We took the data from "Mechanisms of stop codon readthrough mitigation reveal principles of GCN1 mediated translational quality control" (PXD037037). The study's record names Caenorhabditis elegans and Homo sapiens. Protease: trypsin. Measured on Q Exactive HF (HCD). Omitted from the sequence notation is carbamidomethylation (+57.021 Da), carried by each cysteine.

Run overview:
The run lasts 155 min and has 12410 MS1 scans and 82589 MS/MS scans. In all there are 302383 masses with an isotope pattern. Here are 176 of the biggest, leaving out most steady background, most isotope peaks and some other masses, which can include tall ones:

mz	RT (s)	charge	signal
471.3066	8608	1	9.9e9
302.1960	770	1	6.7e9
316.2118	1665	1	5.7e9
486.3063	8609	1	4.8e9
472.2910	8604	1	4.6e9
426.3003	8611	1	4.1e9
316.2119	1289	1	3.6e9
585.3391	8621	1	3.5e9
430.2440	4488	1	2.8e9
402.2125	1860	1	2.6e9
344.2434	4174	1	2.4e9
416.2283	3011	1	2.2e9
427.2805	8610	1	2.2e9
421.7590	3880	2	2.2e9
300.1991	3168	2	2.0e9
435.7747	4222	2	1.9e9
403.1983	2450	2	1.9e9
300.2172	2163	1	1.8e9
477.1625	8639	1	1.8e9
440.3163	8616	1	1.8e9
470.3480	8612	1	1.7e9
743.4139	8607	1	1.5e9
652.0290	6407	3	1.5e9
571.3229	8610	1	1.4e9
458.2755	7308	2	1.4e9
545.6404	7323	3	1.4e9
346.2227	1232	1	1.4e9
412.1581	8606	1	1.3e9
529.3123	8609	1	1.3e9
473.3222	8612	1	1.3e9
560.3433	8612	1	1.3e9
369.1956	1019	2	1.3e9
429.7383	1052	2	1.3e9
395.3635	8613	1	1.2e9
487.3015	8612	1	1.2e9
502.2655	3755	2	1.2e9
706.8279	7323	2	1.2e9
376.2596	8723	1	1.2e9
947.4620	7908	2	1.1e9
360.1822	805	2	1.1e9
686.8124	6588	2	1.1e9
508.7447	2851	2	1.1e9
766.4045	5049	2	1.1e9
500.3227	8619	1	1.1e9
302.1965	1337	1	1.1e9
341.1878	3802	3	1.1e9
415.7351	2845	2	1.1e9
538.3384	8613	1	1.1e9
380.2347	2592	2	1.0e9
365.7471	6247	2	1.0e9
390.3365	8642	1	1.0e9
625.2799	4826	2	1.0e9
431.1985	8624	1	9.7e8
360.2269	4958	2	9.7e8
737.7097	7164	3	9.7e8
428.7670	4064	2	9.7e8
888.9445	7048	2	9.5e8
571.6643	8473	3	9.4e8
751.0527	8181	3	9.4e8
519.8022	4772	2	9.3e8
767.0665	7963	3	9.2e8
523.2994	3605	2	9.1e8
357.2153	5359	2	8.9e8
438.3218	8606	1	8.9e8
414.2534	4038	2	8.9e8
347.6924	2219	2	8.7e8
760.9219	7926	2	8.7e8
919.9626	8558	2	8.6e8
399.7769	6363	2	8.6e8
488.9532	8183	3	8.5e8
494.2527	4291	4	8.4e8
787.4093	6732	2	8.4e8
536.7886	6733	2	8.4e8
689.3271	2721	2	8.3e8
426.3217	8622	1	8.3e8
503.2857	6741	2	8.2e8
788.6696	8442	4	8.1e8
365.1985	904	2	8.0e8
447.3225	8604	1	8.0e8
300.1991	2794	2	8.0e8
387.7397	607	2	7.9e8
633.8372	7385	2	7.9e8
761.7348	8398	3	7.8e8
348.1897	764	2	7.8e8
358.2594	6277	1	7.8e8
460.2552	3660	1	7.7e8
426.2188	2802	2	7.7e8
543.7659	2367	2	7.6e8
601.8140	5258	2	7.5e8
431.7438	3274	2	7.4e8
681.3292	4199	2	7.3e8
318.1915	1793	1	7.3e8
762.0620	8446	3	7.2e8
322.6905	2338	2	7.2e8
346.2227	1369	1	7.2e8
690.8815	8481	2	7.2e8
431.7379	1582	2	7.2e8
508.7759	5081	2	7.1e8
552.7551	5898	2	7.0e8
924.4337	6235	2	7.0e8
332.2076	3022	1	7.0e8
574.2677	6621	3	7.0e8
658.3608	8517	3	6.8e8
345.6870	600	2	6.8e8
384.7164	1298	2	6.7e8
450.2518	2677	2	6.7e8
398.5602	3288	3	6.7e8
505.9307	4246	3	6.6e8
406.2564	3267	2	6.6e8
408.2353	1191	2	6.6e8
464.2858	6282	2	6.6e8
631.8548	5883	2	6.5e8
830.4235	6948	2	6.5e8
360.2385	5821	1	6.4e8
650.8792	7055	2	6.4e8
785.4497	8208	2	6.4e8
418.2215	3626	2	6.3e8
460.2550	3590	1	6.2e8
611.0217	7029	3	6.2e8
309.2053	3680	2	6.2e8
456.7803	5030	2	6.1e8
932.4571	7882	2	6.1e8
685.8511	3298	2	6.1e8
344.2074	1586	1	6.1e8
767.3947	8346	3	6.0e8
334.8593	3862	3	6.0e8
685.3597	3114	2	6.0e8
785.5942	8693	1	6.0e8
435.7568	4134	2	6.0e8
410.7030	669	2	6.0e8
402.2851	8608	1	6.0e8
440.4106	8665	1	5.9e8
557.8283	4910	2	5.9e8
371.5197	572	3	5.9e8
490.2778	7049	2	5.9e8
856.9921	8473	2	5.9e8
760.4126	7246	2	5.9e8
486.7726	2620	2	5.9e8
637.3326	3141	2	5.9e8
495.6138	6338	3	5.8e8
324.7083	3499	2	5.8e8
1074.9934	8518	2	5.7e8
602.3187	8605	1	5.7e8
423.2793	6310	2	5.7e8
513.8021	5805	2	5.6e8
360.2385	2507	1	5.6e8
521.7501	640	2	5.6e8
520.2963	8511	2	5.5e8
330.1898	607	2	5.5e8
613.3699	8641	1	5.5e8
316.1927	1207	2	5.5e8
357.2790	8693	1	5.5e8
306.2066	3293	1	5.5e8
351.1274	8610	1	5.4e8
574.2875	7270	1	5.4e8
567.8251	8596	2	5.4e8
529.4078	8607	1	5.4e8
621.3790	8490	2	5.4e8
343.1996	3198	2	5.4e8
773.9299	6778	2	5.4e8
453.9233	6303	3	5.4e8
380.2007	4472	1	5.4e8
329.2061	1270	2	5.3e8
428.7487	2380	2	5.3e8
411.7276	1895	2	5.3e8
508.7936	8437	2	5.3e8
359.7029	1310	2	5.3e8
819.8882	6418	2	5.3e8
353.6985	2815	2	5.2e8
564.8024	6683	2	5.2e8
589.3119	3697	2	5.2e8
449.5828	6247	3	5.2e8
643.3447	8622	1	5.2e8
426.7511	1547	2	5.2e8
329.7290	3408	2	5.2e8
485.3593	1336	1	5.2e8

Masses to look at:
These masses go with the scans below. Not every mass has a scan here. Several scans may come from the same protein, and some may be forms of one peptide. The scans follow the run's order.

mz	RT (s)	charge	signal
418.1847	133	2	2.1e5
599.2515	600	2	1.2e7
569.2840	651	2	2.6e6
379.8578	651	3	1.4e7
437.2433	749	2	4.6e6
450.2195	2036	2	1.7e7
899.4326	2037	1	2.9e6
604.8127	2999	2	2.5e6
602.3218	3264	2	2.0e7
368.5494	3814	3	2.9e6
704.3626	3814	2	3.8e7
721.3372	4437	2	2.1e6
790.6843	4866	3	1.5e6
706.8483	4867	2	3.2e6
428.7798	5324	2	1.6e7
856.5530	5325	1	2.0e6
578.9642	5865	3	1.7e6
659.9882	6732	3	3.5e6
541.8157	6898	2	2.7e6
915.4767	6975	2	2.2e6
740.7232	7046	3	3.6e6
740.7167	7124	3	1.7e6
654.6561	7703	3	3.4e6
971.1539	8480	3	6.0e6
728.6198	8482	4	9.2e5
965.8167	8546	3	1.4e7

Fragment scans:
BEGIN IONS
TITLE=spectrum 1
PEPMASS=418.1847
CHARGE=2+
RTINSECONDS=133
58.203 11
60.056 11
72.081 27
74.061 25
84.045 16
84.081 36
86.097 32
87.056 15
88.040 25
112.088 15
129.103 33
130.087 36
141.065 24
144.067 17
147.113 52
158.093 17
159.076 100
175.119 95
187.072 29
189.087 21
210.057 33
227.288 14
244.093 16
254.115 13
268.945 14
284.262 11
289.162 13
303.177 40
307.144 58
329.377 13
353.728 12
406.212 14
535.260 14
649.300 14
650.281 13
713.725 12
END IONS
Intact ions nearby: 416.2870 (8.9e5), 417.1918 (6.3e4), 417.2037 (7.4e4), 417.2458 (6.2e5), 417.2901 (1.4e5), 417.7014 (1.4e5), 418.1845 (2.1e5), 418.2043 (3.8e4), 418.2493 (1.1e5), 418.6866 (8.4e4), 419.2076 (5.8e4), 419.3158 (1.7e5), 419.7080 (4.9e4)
Candidate sequences:
* DANEVCK: 95%
What each peak is: 72.081 [imm(V)] | 84.045 [imm(E-H2O)] | 84.081 [imm(K-NH3)] | 87.056 [imm(N)] | 88.040 [a1] | 129.103 [y1-H2O] | 130.087 [y1-NH3] | 147.113 [y1] | 159.076 [a2] | 187.072 [b2] | 307.144 [y2] | 406.212 [y3] | 535.260 [y4] | 649.300 [y5]

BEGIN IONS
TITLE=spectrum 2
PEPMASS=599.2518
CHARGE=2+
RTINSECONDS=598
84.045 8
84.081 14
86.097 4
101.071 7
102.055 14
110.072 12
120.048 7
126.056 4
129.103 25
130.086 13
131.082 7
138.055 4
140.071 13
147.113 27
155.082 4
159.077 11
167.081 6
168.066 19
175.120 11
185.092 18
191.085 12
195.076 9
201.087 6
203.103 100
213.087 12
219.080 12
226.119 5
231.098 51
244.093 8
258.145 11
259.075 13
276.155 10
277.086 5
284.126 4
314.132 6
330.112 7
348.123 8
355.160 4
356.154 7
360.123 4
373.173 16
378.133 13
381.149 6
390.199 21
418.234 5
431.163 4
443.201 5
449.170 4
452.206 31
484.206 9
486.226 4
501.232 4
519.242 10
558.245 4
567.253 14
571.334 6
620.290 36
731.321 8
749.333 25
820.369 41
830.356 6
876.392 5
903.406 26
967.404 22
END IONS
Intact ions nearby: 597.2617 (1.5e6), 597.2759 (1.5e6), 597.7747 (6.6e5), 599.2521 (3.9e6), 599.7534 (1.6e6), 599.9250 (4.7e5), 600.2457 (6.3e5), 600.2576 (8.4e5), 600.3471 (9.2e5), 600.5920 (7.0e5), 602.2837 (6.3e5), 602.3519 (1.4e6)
Candidate sequences:
* TEM[+15.9949]AETENEK: 99%
What each peak is: 84.045 [imm(E-H2O)] | 84.081 [imm(K-NH3)] | 102.055 [imm(E)] | 129.103 [y1-H2O] | 130.086 [y1-NH3] | 147.113 [y1] | 191.085 [int. M[+15.9949]A-CO] | 201.087 [int. AE] | 203.103 [a2] | 213.087 [b2-H2O] | 219.080 [int. M[+15.9949]A] | 231.098 [b2] | 244.093 [int. EN] | 258.145 [y2-H2O] | 259.075 [int. EM[+15.9949]-H2O] | 276.155 [y2] | 277.086 [int. EM[+15.9949]] | 314.132 [b3-CH4SO] | 330.112 [int. EM[+15.9949]A-H2O] | 348.123 [int. EM[+15.9949]A] | 360.123 [b3-H2O] | 373.173 [y3-NH3] | 378.133 [b3] | 390.199 [y3] | 431.163 [b4-H2O] | 449.170 [b4] | 452.206 [y8-CH4SO²⁺] | 484.206 [y8²⁺] | 501.232 [y4-H2O] | 519.242 [y4] | 567.253 [p-CH4SO²⁺] | 620.290 [y5] | 731.321 [y6-H2O] | 749.333 [y6] | 820.369 [y7] | 903.406 [y8-CH4SO] | 967.404 [y8]

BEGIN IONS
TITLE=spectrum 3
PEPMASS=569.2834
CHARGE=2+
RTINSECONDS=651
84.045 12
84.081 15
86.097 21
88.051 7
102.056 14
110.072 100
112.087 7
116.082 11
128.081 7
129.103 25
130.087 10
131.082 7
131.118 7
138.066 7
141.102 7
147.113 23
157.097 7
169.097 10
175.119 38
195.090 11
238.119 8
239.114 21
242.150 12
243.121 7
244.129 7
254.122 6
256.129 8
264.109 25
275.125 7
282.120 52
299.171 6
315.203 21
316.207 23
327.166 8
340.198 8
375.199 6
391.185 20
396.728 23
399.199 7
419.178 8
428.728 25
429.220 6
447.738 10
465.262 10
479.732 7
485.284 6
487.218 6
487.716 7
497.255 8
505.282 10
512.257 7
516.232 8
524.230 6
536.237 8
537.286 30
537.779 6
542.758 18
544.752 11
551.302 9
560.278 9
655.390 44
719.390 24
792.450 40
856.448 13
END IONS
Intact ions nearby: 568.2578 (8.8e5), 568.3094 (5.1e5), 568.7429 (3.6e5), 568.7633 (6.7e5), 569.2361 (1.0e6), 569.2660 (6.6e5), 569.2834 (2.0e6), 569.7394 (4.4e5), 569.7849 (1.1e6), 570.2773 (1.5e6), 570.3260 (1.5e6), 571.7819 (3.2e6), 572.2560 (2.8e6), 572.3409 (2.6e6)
Candidate sequences:
* SGHHGIQM[+15.9949]VR: 90%
What each peak is: 84.045 [imm(Q-NH3)] | 86.097 [imm(L/I)] | 110.072 [imm(H)] | 112.087 [imm(R-NH3)] | 175.119 [y1] | 254.122 [a3] | 264.109 [b3-H2O] | 282.120 [b3] | 299.171 [int. GIQ] | 391.185 [a4] | 396.728 [y7-CH4SO²⁺] | 419.178 [b4] | 428.728 [y7²⁺] | 485.284 [y4-CH4SO] | 497.255 [y8²⁺] | 537.286 [p-CH4SO²⁺] | 560.278 [p-H2O²⁺] | 655.390 [y6-CH4SO] | 719.390 [y6] | 792.450 [y7-CH4SO] | 856.448 [y7]

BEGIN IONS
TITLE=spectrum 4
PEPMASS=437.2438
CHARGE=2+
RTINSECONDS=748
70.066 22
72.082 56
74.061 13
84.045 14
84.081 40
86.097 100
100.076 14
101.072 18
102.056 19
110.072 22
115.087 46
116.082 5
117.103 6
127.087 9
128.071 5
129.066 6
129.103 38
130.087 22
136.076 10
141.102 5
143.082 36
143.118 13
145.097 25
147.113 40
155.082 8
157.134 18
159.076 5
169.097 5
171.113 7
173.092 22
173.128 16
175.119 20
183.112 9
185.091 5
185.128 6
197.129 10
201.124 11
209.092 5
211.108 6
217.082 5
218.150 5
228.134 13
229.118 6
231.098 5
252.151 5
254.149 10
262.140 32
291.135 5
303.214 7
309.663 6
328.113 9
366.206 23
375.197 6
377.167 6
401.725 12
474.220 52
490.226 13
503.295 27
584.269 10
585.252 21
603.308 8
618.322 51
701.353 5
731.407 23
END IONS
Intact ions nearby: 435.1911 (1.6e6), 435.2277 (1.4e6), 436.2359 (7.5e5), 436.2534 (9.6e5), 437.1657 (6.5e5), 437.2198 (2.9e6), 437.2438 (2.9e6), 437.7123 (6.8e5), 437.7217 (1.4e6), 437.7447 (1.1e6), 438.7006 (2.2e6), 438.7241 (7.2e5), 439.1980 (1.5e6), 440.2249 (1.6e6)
Candidate sequences:
* AALDAERK: 99%
What each peak is: 84.045 [imm(E-H2O)] | 84.081 [imm(K-NH3)] | 86.097 [imm(L/I)] | 102.056 [imm(E)] | 115.087 [a2] | 129.103 [y1-H2O] | 130.087 [y1-NH3] | 143.082 [b2] | 147.113 [y1] | 252.151 [y4²⁺] | 303.214 [y2] | 309.663 [y5²⁺] | 366.206 [y6²⁺] | 401.725 [y7²⁺] | 503.295 [y4] | 618.322 [y5] | 731.407 [y6]

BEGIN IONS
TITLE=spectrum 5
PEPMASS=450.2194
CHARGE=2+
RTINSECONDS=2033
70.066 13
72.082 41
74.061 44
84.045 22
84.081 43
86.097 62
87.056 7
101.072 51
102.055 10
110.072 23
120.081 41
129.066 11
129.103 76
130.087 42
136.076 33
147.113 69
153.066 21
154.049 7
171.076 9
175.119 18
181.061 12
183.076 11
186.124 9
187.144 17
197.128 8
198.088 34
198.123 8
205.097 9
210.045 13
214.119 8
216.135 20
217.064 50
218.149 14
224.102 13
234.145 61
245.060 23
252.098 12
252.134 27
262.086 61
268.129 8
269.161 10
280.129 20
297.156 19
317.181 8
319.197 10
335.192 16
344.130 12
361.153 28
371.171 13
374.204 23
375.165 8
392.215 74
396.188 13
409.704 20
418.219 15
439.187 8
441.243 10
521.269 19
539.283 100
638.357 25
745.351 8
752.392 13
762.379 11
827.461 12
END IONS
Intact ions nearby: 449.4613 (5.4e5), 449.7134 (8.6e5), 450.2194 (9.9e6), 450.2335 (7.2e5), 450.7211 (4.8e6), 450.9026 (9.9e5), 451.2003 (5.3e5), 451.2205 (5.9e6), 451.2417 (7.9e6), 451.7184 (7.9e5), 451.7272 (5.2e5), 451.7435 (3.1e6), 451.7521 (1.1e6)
Candidate sequences:
* M[+15.9949]NVFGTSK: 99%
What each peak is: 72.082 [imm(V)] | 74.061 [imm(T)] | 84.081 [imm(K-NH3)] | 87.056 [imm(N)] | 120.081 [imm(F)] | 129.103 [y1-H2O] | 130.087 [y1-NH3] | 147.113 [y1] | 186.124 [int. NV-CO] | 198.088 [b2-CH4SO] | 205.097 [int. FG] | 214.119 [int. NV] | 216.135 [y2-H2O] | 234.145 [y2] | 245.060 [b2-NH3] | 262.086 [b2] | 297.156 [b3-CH4SO] | 317.181 [y3-H2O] | 335.192 [y3] | 344.130 [b3-NH3] | 361.153 [b3] | 374.204 [y4-H2O] | 392.215 [y4] | 418.219 [p-CH4SO²⁺] | 521.269 [y5-H2O] | 539.283 [y5] | 638.357 [y6] | 752.392 [y7]

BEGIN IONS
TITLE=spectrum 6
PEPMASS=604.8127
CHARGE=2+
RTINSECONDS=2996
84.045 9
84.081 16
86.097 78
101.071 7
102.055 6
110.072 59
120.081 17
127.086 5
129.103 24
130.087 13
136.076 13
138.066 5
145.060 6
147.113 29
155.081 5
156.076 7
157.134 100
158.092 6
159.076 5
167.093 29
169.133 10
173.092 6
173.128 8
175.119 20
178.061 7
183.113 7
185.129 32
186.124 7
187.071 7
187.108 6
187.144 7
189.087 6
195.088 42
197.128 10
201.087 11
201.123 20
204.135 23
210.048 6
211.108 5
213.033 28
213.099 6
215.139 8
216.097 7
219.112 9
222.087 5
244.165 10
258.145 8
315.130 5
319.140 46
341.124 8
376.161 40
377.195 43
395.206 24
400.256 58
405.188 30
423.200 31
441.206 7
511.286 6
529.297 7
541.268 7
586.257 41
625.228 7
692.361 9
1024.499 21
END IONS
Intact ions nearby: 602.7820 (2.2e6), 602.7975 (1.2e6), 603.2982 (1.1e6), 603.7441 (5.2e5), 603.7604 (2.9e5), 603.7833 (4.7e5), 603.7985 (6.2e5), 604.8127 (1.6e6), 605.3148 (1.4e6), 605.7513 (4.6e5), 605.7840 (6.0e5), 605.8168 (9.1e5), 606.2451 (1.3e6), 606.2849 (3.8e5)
Candidate sequences:
* AISGSTYEPVGK: 99%
What each peak is: 84.045 [imm(E-H2O)] | 84.081 [imm(K-NH3)] | 86.097 [imm(L/I)] | 102.055 [imm(E)] | 129.103 [y1-H2O] | 130.087 [y1-NH3] | 136.076 [imm(Y)] | 147.113 [y1] | 157.134 [a2] | 185.129 [b2] | 186.124 [y2-H2O] | 187.108 [y2-NH3] | 204.135 [y2] | 244.165 [a3] | 258.145 [int. ISG] | 400.256 [y4] | 511.286 [y5-H2O] | 529.297 [y5] | 692.361 [y6] | 1024.499 [y10]

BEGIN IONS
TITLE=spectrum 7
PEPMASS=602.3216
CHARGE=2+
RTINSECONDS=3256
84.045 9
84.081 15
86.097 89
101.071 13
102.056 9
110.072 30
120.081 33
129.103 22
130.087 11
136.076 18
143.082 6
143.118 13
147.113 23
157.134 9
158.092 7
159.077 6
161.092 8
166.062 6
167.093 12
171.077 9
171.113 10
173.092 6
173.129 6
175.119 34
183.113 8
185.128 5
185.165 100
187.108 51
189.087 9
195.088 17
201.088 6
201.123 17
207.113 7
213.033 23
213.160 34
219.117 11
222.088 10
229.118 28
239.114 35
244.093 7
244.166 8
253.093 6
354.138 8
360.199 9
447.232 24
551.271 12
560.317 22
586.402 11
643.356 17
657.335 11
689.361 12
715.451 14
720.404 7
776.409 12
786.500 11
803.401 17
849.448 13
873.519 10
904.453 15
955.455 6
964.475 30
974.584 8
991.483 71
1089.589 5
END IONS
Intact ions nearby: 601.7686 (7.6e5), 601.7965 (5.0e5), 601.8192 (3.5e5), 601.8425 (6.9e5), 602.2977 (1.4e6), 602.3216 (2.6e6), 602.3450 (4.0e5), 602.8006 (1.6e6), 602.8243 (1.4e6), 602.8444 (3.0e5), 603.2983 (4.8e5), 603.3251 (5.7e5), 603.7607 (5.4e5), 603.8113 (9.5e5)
Candidate sequences:
* LVSTNELSGGAR: 99%
What each peak is: 84.045 [imm(E-H2O)] | 86.097 [imm(L/I)] | 102.056 [imm(E)] | 158.092 [y1-NH3] | 175.119 [y1] | 185.165 [a2] | 213.160 [b2] | 360.199 [y4] | 447.232 [y5] | 560.317 [y6] | 689.361 [y7] | 803.401 [y8] | 904.453 [y9] | 991.483 [y10]

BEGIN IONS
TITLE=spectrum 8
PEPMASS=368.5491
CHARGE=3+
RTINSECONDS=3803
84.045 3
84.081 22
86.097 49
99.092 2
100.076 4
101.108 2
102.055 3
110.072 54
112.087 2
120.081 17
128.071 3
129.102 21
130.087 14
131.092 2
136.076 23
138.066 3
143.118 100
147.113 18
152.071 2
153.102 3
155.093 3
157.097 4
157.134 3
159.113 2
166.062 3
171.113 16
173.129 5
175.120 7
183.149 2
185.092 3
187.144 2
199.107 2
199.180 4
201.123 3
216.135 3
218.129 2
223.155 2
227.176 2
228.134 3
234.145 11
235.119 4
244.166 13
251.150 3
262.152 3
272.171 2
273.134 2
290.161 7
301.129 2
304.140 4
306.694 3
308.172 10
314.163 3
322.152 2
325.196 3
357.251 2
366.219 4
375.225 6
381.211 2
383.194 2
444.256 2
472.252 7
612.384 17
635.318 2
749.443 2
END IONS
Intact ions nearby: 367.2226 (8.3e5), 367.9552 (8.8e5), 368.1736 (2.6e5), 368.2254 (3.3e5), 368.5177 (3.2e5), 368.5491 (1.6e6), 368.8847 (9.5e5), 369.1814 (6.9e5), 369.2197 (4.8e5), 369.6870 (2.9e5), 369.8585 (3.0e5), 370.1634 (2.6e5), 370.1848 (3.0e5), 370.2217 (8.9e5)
Candidate sequences:
* GISPHPINLR: 80%
What each peak is: 86.097 [imm(L/I)] | 110.072 [imm(H)] | 112.087 [imm(R-NH3)] | 143.118 [a2] | 153.102 [b2-H2O] | 157.097 [int. SP-CO] | 171.113 [b2] | 173.129 [int. IS-CO] | 175.120 [y1] | 185.092 [int. SP] | 201.123 [int. IS] | 228.134 [int. IN] | 235.119 [int. PH] | 304.140 [int. SPH-H2O] | 306.694 [y5²⁺] | 322.152 [int. SPH] | 375.225 [y6²⁺] | 612.384 [y5] | 749.443 [y6]

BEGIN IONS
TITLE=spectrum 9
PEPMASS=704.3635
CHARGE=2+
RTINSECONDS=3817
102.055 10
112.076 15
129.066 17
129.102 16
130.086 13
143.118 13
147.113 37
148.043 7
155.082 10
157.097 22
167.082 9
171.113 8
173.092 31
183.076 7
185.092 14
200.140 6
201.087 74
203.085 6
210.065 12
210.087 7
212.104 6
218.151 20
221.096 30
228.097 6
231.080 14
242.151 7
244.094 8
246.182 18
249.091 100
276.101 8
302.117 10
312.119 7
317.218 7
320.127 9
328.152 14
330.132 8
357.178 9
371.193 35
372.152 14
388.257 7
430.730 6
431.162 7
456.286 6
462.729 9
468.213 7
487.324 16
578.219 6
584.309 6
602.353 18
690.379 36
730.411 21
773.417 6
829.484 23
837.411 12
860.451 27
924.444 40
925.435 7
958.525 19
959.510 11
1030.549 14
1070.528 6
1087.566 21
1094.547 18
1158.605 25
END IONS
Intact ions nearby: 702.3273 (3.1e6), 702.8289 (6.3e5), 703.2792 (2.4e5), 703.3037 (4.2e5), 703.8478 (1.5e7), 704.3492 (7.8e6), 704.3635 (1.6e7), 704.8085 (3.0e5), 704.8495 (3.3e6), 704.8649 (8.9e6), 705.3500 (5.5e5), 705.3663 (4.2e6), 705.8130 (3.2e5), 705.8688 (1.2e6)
Candidate sequences:
* AEIGISM[+15.9949]GSGTAVAK: 99%
What each peak is: 102.055 [imm(E)] | 129.102 [y1-H2O] | 130.086 [y1-NH3] | 147.113 [y1] | 173.092 [a2] | 183.076 [b2-H2O] | 200.140 [y2-H2O] | 201.087 [b2] | 218.151 [y2] | 242.151 [int. AVA] | 317.218 [y3] | 371.193 [b4] | 388.257 [y4] | 430.730 [y10-CH4SO²⁺] | 462.729 [y10²⁺] | 690.379 [y8] | 773.417 [y9-CH4SO] | 837.411 [y9] | 860.451 [y10-CH4SO] | 924.444 [y10] | 1030.549 [y12-CH4SO] | 1094.547 [y12]
Further peaks fit a co-eluting peptide: M[+15.9949]TAEEVQDQIVK (2+, m/z 703.85): 246.182 [y2] | 249.091 [b2] | 320.127 [b3] | 487.324 [y4] | 602.353 [y5] | 730.411 [y6] | 829.484 [y7] | 958.525 [y8] | 1087.566 [y9] | 1158.605 [y10]

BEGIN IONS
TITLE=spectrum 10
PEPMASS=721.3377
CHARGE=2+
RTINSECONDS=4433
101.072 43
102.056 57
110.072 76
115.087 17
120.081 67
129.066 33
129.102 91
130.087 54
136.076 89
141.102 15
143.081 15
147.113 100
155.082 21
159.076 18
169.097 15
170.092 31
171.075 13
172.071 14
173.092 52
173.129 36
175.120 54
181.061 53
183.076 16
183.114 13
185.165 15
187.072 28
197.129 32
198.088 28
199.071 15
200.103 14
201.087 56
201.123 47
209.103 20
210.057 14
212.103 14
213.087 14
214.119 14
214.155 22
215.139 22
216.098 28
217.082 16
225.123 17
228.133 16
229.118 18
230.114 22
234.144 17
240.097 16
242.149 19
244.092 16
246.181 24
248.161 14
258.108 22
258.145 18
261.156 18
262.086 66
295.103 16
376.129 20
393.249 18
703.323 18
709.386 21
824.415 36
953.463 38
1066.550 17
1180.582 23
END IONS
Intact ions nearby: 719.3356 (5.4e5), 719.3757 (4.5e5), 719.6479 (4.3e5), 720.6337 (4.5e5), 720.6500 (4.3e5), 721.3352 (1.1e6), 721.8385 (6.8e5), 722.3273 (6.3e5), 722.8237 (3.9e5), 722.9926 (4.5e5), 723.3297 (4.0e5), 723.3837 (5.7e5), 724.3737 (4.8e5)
Candidate sequences:
* NM[+15.9949]NLEDSTQFVK: 99%
What each peak is: 101.072 [imm(Q)] | 102.056 [imm(E)] | 120.081 [imm(F)] | 129.102 [y1-H2O] | 130.087 [y1-NH3] | 147.113 [y1] | 198.088 [b2-CH4SO] | 246.181 [y2] | 262.086 [b2] | 376.129 [b3] | 393.249 [y3] | 709.386 [y6] | 824.415 [y7] | 953.463 [y8] | 1066.550 [y9] | 1180.582 [y10]

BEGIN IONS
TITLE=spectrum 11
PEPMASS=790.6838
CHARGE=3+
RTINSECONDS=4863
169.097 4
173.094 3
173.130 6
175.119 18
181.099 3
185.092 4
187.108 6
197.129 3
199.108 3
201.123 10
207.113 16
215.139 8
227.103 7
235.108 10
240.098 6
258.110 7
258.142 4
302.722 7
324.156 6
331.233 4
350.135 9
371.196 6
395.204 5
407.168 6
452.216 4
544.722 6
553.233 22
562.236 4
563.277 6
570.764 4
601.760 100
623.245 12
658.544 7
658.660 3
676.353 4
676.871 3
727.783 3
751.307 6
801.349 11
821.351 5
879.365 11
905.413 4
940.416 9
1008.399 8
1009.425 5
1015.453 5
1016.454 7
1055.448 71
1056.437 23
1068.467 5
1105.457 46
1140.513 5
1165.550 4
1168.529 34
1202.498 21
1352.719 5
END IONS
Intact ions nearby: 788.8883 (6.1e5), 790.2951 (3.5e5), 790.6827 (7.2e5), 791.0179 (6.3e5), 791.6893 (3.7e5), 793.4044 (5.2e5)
Candidate sequences:
* AYTGREFDDLPPEQQ[+0.9840]SEACR: 30%
What each peak is: 175.119 [y1] | 199.108 [int. PE-CO] | 207.113 [a2] | 227.103 [int. PE] | 235.108 [b2] | 240.098 [int. EQ-H2O] | 258.110 [int. EQ] | 324.156 [int. PPE] | 452.216 [int. PPEQ] | 544.722 [y9-NH3²⁺] | 553.233 [y9²⁺] | 601.760 [y10²⁺] | 751.307 [y6] | 879.365 [y7] | 940.416 [b8] | 1008.399 [y8] | 1055.448 [b9] | 1068.467 [y18²⁺] | 1105.457 [y9] | 1168.529 [b10]

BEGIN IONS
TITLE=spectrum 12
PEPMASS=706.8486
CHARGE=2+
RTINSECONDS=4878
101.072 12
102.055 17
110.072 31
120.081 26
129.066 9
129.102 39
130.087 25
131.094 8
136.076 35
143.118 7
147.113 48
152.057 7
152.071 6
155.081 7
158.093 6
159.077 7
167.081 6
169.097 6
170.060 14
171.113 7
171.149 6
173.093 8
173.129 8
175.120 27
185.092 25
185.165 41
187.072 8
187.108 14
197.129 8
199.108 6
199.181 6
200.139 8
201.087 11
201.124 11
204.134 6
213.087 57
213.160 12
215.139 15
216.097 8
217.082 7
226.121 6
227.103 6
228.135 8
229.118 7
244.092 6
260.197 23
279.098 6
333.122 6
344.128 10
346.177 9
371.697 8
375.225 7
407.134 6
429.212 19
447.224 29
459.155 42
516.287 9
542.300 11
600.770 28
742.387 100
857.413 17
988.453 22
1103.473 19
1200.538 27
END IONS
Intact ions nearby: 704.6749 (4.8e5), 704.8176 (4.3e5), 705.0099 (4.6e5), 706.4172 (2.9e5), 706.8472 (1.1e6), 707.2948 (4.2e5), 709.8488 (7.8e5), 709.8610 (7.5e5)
Candidate sequences:
* IVPDMDPEQVNR: 99%
What each peak is: 101.072 [imm(Q)] | 102.055 [imm(E)] | 158.093 [y1-NH3] | 175.120 [y1] | 185.165 [a2] | 213.160 [b2] | 344.128 [int. PDM] | 371.697 [y6²⁺] | 429.212 [y7²⁺] | 459.155 [int. PDMD] | 516.287 [y4] | 600.770 [y10²⁺] | 742.387 [y6] | 857.413 [y7] | 988.453 [y8] | 1103.473 [y9] | 1200.538 [y10]

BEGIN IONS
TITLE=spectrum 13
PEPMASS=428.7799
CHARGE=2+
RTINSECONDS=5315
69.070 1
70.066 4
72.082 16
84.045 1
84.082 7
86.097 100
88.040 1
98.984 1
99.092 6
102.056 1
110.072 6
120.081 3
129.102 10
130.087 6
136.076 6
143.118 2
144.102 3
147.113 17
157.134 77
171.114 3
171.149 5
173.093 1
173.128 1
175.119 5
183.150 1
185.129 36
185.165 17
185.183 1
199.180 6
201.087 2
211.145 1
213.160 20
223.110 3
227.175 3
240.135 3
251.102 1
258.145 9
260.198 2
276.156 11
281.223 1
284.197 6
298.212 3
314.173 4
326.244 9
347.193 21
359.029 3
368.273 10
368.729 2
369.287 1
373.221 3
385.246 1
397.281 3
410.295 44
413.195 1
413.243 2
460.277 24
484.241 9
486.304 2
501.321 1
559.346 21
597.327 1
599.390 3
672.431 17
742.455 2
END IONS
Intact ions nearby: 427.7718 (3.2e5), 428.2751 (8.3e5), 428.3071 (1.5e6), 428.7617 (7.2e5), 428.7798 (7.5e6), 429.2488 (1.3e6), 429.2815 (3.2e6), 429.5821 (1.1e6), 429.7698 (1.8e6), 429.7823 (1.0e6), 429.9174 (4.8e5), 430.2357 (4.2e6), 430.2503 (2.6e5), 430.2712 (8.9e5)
Candidate sequences:
* ALIVLAEK: 99%
What each peak is: 72.082 [imm(V)] | 84.045 [imm(E-H2O)] | 84.082 [imm(K-NH3)] | 86.097 [imm(L/I)] | 102.056 [imm(E)] | 129.102 [y1-H2O] | 130.087 [y1-NH3] | 147.113 [y1] | 157.134 [a2] | 173.093 [int. AE-CO] | 185.129 [b2] | 185.165 [int. IV-CO] | 199.180 [int. LI-CO] | 201.087 [int. AE] | 213.160 [int. IV] | 227.175 [int. LI] | 258.145 [y2-H2O] | 276.156 [y2] | 284.197 [int. VLA] | 298.212 [b3] | 314.173 [int. LAE] | 326.244 [int. LIV] | 347.193 [y3] | 369.287 [a4] | 397.281 [b4] | 413.243 [int. VLAE] | 460.277 [y4] | 559.346 [y5] | 672.431 [y6]

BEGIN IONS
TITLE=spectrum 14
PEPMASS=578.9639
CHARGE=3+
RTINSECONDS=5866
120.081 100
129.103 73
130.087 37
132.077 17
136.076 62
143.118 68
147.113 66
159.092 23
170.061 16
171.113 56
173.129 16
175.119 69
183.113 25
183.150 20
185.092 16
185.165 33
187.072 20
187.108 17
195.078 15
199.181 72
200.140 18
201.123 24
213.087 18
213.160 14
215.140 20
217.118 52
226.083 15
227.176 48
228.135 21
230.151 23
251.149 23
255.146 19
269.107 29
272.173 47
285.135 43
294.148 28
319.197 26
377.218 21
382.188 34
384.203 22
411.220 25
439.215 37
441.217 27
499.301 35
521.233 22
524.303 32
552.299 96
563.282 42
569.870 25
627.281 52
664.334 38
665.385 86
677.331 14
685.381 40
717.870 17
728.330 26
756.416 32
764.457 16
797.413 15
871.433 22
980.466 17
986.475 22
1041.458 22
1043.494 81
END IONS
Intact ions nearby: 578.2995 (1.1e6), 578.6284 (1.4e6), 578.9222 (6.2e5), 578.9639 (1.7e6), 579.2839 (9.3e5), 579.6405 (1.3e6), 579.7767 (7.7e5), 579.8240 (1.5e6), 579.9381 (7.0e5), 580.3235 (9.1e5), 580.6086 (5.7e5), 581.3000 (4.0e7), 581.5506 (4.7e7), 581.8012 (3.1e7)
Candidate sequences:
* AVMHLIVNQTGEFM[+15.9949]K picked at isotope +1: 99%
What each peak is: 120.081 [imm(F)] | 129.103 [y1-H2O] | 130.087 [y1-NH3] | 143.118 [a2] | 147.113 [y1] | 171.113 [b2] | 230.151 [y2-CH4SO] | 294.148 [y2] | 377.218 [y3-CH4SO] | 382.188 [int. MHL] | 411.220 [a4] | 439.215 [b4] | 441.217 [y3] | 524.303 [a5] | 552.299 [b5] | 563.282 [y5-CH4SO] | 627.281 [y5] | 664.334 [y6-CH4SO] | 665.385 [b6] | 728.330 [y6] | 764.457 [b7]

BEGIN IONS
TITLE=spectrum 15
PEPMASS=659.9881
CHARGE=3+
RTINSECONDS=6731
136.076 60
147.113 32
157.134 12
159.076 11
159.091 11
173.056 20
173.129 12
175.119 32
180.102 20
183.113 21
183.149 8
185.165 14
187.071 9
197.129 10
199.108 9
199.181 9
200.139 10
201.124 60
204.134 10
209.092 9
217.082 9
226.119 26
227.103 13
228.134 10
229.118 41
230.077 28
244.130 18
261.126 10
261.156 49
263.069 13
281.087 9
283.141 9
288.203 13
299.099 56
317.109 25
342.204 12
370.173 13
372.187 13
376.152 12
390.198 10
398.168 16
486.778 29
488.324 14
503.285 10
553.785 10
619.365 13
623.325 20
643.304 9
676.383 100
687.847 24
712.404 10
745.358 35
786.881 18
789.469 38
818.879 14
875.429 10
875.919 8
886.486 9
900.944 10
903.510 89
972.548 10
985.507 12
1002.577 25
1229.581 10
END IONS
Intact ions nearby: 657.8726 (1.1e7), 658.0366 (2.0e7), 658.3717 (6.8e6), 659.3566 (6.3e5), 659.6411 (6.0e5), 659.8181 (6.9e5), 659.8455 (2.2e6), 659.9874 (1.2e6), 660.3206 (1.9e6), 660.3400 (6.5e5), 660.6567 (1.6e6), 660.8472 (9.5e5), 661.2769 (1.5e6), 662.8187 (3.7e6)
Candidate sequences:
* LDLM[+15.9949]DEGTDAREILENK: 99%
What each peak is: 147.113 [y1] | 201.124 [a2] | 229.118 [b2] | 244.130 [y2-NH3] | 261.156 [y2] | 342.204 [b3] | 372.187 [y3-H2O] | 376.152 [int. DLM[+15.9949]] | 390.198 [y3] | 486.778 [y8²⁺] | 503.285 [y4] | 623.325 [y11²⁺] | 687.847 [y12²⁺] | 745.358 [y13²⁺] | 786.881 [y14-CH4SO²⁺] | 818.879 [y14²⁺] | 972.548 [y8]

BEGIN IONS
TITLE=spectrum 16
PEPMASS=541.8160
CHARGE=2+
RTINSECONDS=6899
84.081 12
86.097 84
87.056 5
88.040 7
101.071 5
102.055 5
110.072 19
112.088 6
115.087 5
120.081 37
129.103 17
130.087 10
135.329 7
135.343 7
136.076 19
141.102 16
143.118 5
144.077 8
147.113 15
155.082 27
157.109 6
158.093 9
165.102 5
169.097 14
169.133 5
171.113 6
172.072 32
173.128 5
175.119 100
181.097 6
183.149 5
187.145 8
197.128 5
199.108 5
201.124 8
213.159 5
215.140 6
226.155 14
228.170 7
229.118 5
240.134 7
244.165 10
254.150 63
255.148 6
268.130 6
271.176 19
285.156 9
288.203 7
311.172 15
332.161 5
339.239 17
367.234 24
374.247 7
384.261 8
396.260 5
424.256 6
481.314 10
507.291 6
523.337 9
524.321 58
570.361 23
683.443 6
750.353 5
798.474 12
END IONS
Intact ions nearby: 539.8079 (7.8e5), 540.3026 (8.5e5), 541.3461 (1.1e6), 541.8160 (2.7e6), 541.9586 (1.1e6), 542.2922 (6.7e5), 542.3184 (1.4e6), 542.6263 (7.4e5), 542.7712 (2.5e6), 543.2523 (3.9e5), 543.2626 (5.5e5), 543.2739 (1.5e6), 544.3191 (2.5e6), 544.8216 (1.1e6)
Candidate sequences:
* NGIDLPVNIK: 99%
What each peak is: 84.081 [imm(K-NH3)] | 86.097 [imm(L/I)] | 87.056 [a1] | 88.040 [imm(D)] | 129.103 [y1-H2O] | 130.087 [y1-NH3] | 144.077 [a2] | 147.113 [y1] | 172.072 [b2] | 268.130 [b3-NH3] | 285.156 [b3] | 311.172 [int. PVN] | 424.256 [int. LPVN] | 570.361 [y5] | 683.443 [y6] | 798.474 [y7]

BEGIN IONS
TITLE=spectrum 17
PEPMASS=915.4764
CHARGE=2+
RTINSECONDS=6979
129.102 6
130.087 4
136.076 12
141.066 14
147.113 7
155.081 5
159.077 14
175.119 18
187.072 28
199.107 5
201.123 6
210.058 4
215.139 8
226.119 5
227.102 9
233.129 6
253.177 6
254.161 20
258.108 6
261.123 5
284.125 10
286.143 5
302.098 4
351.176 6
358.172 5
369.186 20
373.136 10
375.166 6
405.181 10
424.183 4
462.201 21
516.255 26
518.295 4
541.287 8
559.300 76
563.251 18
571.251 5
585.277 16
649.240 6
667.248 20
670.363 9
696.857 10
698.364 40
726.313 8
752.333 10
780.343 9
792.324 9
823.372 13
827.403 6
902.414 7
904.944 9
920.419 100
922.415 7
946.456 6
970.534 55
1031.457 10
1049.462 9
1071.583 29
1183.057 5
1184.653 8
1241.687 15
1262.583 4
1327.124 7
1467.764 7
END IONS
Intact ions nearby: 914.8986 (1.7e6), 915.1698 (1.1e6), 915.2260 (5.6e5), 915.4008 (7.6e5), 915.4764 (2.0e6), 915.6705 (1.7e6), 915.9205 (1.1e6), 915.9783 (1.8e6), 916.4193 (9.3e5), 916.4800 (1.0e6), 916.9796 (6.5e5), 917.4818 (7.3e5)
Candidate sequences:
* FGTGPEGLTPQQVETLR: 90%
What each peak is: 175.119 [y1] | 518.295 [y4] | 571.251 [b6-H2O] | 970.534 [y8] | 1071.583 [y9] | 1241.687 [y11]

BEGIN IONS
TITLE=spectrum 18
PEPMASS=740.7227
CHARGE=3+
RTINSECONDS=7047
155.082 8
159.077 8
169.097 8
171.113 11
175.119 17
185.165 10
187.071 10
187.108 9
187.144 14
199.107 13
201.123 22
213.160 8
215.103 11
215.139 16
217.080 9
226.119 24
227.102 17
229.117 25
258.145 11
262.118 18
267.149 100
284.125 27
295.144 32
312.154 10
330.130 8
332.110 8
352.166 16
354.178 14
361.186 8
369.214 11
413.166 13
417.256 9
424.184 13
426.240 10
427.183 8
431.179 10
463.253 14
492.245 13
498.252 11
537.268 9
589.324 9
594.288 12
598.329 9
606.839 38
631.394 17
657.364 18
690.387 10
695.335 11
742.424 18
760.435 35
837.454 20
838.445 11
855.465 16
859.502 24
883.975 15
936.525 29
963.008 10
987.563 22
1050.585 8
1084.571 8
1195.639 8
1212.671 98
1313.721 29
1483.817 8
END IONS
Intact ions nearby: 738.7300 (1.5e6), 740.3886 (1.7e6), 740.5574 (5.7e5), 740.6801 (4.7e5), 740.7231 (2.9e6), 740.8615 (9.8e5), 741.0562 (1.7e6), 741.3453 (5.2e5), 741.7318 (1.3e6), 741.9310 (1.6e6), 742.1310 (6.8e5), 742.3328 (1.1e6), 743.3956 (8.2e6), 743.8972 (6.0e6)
Candidate sequences:
* FFGTGPEGLTPQQVETLRNK picked at isotope +1: 99%
What each peak is: 155.082 [int. GP] | 159.077 [int. GT] | 171.113 [int. GL] | 187.071 [int. EG] | 187.144 [int. LT-CO] | 199.107 [int. TP] | 201.123 [int. VE-CO] | 215.139 [int. LT] | 226.119 [int. PQ] | 227.102 [int. PE] | 229.117 [int. VE] | 267.149 [a2] | 284.125 [int. GPE] | 295.144 [b2] | 352.166 [b3] | 354.178 [int. PQQ] | 369.214 [int. GLTP] | 417.256 [y3] | 598.329 [y10-NH3²⁺] | 606.839 [y10²⁺] | 631.394 [y5] | 657.364 [y11²⁺] | 742.424 [y13²⁺] | 760.435 [y6] | 855.465 [y15²⁺] | 859.502 [y7] | 883.975 [y16²⁺] | 963.008 [y18²⁺] | 987.563 [y8] | 1195.639 [y10-NH3] | 1212.671 [y10] | 1313.721 [y11] | 1483.817 [y13]

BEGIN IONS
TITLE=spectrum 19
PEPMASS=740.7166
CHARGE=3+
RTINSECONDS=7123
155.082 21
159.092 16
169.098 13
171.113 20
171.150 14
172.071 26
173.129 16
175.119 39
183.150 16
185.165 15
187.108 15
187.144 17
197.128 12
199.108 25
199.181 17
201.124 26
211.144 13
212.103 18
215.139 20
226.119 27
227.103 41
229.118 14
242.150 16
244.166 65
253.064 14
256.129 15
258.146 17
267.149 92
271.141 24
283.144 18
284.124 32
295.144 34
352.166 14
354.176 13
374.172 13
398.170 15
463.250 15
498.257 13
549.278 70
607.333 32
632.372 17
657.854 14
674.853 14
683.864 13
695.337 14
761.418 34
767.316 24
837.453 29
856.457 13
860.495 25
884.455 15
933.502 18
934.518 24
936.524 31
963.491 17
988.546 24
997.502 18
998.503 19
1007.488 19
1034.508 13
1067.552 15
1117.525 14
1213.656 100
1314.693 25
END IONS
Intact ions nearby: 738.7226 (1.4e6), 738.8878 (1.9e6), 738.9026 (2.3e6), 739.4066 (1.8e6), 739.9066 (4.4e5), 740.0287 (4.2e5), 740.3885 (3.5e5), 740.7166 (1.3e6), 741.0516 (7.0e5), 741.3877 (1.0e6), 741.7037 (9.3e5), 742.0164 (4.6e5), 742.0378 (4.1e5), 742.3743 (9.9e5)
Candidate sequences:
* FFGTGPEGLTPQQVETLRN[+0.9840]K: 85%
What each peak is: 256.129 [int. TGP] | 267.149 [a2] | 284.124 [int. GPE] | 295.144 [b2] | 352.166 [b3] | 354.176 [int. PQQ] | 498.257 [int. PEGLT] | 607.333 [y10²⁺] | 632.372 [y5] | 657.854 [y11²⁺] | 761.418 [y6] | 860.495 [y7] | 884.455 [y16²⁺] | 963.491 [y18²⁺] | 988.546 [y8] | 1007.488 [b10] | 1213.656 [y10] | 1314.693 [y11]

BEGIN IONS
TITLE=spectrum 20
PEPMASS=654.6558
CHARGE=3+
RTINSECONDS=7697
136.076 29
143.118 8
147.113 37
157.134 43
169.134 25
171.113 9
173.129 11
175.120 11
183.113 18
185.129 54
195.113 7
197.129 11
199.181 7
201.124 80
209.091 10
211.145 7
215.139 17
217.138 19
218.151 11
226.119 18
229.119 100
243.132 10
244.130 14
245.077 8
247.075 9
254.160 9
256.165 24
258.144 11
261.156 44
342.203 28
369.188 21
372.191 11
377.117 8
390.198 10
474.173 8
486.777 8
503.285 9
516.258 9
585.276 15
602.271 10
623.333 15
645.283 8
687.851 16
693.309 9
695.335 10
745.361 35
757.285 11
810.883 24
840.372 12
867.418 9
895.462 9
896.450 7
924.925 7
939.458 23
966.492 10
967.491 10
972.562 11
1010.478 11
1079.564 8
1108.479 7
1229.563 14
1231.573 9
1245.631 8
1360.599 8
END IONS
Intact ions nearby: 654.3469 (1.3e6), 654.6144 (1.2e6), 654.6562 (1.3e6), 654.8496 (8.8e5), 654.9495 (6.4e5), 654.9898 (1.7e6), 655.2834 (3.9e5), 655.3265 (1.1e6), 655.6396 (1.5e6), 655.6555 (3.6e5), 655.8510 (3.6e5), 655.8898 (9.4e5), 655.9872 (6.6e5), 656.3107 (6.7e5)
Against scan 15, this peptide measures about 16.00 Da lighter. Shared peaks include scan 15's y2, y3, y4, y8, y8²⁺, y11²⁺, y12²⁺ and y13²⁺. Shifted by that mass, divided by the ion's charge: that scan's y14²⁺ to 810.883.
Candidate sequences:
* LDLMDEGTDAREILENK: 99%
What each peak is: 147.113 [y1] | 201.124 [a2] | 215.139 [int. EI-CO] | 229.119 [b2] | 243.132 [int. EI] | 244.130 [y2-NH3] | 245.077 [int. DE] | 247.075 [int. MD] | 261.156 [y2] | 342.203 [b3] | 372.191 [y3-H2O] | 390.198 [y3] | 486.777 [y8²⁺] | 503.285 [y4] | 623.333 [y11²⁺] | 687.851 [y12²⁺] | 745.361 [y13²⁺] | 810.883 [y14²⁺] | 867.418 [y15²⁺] | 924.925 [y16²⁺] | 972.562 [y8] | 1245.631 [y11]

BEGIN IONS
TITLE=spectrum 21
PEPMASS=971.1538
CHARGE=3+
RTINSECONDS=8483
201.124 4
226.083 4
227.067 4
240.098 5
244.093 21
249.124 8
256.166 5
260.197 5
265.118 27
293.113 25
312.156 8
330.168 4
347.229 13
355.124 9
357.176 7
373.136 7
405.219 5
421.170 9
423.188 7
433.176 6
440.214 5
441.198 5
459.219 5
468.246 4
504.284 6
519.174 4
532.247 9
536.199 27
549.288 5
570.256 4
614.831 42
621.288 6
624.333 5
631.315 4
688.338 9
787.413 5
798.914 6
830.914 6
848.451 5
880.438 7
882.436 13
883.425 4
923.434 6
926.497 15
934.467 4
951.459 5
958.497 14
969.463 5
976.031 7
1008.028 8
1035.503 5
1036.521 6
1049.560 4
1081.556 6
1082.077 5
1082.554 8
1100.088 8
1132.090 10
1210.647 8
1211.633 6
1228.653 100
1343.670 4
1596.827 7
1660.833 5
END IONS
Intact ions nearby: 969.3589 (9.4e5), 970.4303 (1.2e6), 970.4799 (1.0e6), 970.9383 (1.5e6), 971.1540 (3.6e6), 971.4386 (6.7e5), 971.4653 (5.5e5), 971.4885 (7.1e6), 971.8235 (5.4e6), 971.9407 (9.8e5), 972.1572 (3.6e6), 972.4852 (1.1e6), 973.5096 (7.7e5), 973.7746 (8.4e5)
Candidate sequences:
* YEQDITFVGVVGM[+15.9949]LDPPRTEVSDSIK: 99%
What each peak is: 201.124 [int. SI] | 244.093 [int. QD] | 249.124 [int. TF] | 256.166 [int. VGV] | 260.197 [y2] | 265.118 [a2] | 293.113 [b2] | 312.156 [int. DIT-H2O] | 330.168 [int. DIT] | 347.229 [y3] | 355.124 [int. EQD-H2O] | 357.176 [int. QDI] | 373.136 [int. EQD] | 421.170 [b3] | 433.176 [int. GM[+15.9949]LD] | 519.174 [b4-NH3] | 536.199 [b4] | 549.288 [y5] | 614.831 [y11²⁺] | 798.914 [y15-CH4SO²⁺] | 830.914 [y15²⁺] | 926.497 [y18-CH4SO²⁺] | 958.497 [y18²⁺] | 976.031 [y19-CH4SO²⁺] | 1008.028 [y19²⁺] | 1049.560 [y20-CH4SO²⁺] | 1081.556 [y20²⁺] | 1100.088 [y21-CH4SO²⁺] | 1132.090 [y21²⁺] | 1210.647 [y11-H2O] | 1211.633 [y11-NH3] | 1228.653 [y11] | 1343.670 [y12] | 1596.827 [y15-CH4SO] | 1660.833 [y15]

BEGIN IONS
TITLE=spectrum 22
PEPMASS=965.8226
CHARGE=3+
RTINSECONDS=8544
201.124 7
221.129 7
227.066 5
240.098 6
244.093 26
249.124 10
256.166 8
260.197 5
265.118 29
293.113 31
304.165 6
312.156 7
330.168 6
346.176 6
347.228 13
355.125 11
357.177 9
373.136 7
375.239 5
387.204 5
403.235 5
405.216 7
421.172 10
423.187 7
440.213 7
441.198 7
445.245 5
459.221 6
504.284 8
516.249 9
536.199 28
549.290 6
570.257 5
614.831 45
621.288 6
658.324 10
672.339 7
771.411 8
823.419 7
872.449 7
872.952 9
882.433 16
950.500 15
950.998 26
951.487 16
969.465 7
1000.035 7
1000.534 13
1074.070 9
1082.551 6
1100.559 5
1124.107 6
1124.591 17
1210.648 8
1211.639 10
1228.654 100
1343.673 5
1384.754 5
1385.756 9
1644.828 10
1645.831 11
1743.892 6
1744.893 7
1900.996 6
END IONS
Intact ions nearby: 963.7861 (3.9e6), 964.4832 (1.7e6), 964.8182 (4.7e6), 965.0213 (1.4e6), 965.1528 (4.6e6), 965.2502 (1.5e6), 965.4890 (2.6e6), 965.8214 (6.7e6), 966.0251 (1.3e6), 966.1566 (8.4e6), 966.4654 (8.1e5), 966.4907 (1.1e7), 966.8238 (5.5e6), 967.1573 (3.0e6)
Compared with scan 21, this peptide measures about 15.99 Da lighter. Recurring here: scan 21's b3, b4, y2, y3, y5, y11, y11²⁺ and y12. Shifted by that mass, divided by the ion's charge: that scan's y15 to 1644.828, y18²⁺ to 950.500, y19²⁺ to 1000.035.
Candidate sequences:
* YEQDITFVGVVGMLDPPRTEVSDSIK: 99%
What each peak is: 201.124 [int. SI] | 221.129 [int. TF-CO] | 244.093 [int. QD] | 249.124 [int. TF] | 256.166 [int. VGV] | 260.197 [y2] | 265.118 [a2] | 293.113 [b2] | 304.165 [int. FVG] | 312.156 [int. DIT-H2O] | 330.168 [int. DIT] | 347.228 [y3] | 355.125 [int. EQD-H2O] | 357.177 [int. QDI] | 373.136 [int. EQD] | 387.204 [int. VVGM] | 403.235 [int. FVGV] | 405.216 [int. TFVG] | 421.172 [b3] | 536.199 [b4] | 549.290 [y5] | 614.831 [y11²⁺] | 672.339 [y12²⁺] | 872.449 [y16²⁺] | 872.952 [y16²⁺ isotope] | 950.500 [y18²⁺] | 950.998 [y18²⁺ isotope] | 1000.035 [y19²⁺] | 1000.534 [y19²⁺ isotope] | 1210.648 [y11-H2O] | 1211.639 [y11-NH3] | 1228.654 [y11] | 1343.673 [y12] | 1644.828 [y15] | 1645.831 [y15 isotope] | 1743.892 [y16] | 1744.893 [y16 isotope]

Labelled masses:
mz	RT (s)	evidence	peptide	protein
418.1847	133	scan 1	DANEVCK	sca-1
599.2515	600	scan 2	TEM[+15.9949]AETENEK	sca-1
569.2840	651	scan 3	SGHHGIQM[+15.9949]VR	sca-1
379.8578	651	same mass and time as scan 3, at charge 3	SGHHGIQM[+15.9949]VR	sca-1
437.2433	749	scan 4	AALDAERK	dyn-1
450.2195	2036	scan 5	M[+15.9949]NVFGTSK	sca-1
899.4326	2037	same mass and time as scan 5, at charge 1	M[+15.9949]NVFGTSK	sca-1
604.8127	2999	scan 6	AISGSTYEPVGK	sca-1
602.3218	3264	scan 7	LVSTNELSGGAR	dyn-1
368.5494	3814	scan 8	GISPHPINLR (uncertain)	dyn-1, if the peptide is right
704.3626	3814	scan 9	AEIGISM[+15.9949]GSGTAVAK	sca-1
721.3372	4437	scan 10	NM[+15.9949]NLEDSTQFVK	sca-1
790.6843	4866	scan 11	AYTGREFDDLPPEQQ[+0.9840]SEACR (only a guess)	sca-1, if the peptide is right
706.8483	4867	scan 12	IVPDMDPEQVNR	pes-9
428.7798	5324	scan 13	ALIVLAEK	sca-1
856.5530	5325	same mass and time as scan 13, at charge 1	ALIVLAEK	sca-1
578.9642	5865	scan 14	AVMHLIVNQTGEFM[+15.9949]K picked at isotope +1	dyn-1
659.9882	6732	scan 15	LDLM[+15.9949]DEGTDAREILENK	dyn-1
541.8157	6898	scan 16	NGIDLPVNIK	pes-9
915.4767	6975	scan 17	FGTGPEGLTPQQVETLR	sca-1
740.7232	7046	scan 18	FFGTGPEGLTPQQVETLRNK picked at isotope +1	sca-1
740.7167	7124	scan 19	FFGTGPEGLTPQQVETLRN[+0.9840]K	sca-1
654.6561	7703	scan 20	LDLMDEGTDAREILENK	dyn-1
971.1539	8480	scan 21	YEQDITFVGVVGM[+15.9949]LDPPRTEVSDSIK	sca-1
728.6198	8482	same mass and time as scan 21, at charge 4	YEQDITFVGVVGM[+15.9949]LDPPRTEVSDSIK	sca-1
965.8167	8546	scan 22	YEQDITFVGVVGMLDPPRTEVSDSIK	sca-1

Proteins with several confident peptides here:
- Scans 1, 2, 3, 5, 6, 9, 10, 13, 17, 18, 19, 21 and 22: 11 peptides of Calcium-transporting ATPase (sca-1, G5EEK8). These scans cover residues 8-34, 134-143, 239-248, 385-396, 448-463, 576-613 and 715-729 of its 1059 residues. Scan 11 may belong here too.
- Scans 4, 7, 14, 15 and 20: 4 peptides of Dynamin (dyn-1, P39055). These scans cover residues 209-225, 252-259, 353-364 and 678-692 of its 830 residues. Scan 8 may belong here too.
- Scans 12 and 16: 2 peptides of Peptidase M20 dimerisation domain-containing protein (pes-9, O18000). These scans cover residues 150-159 and 344-355 of its 473 residues.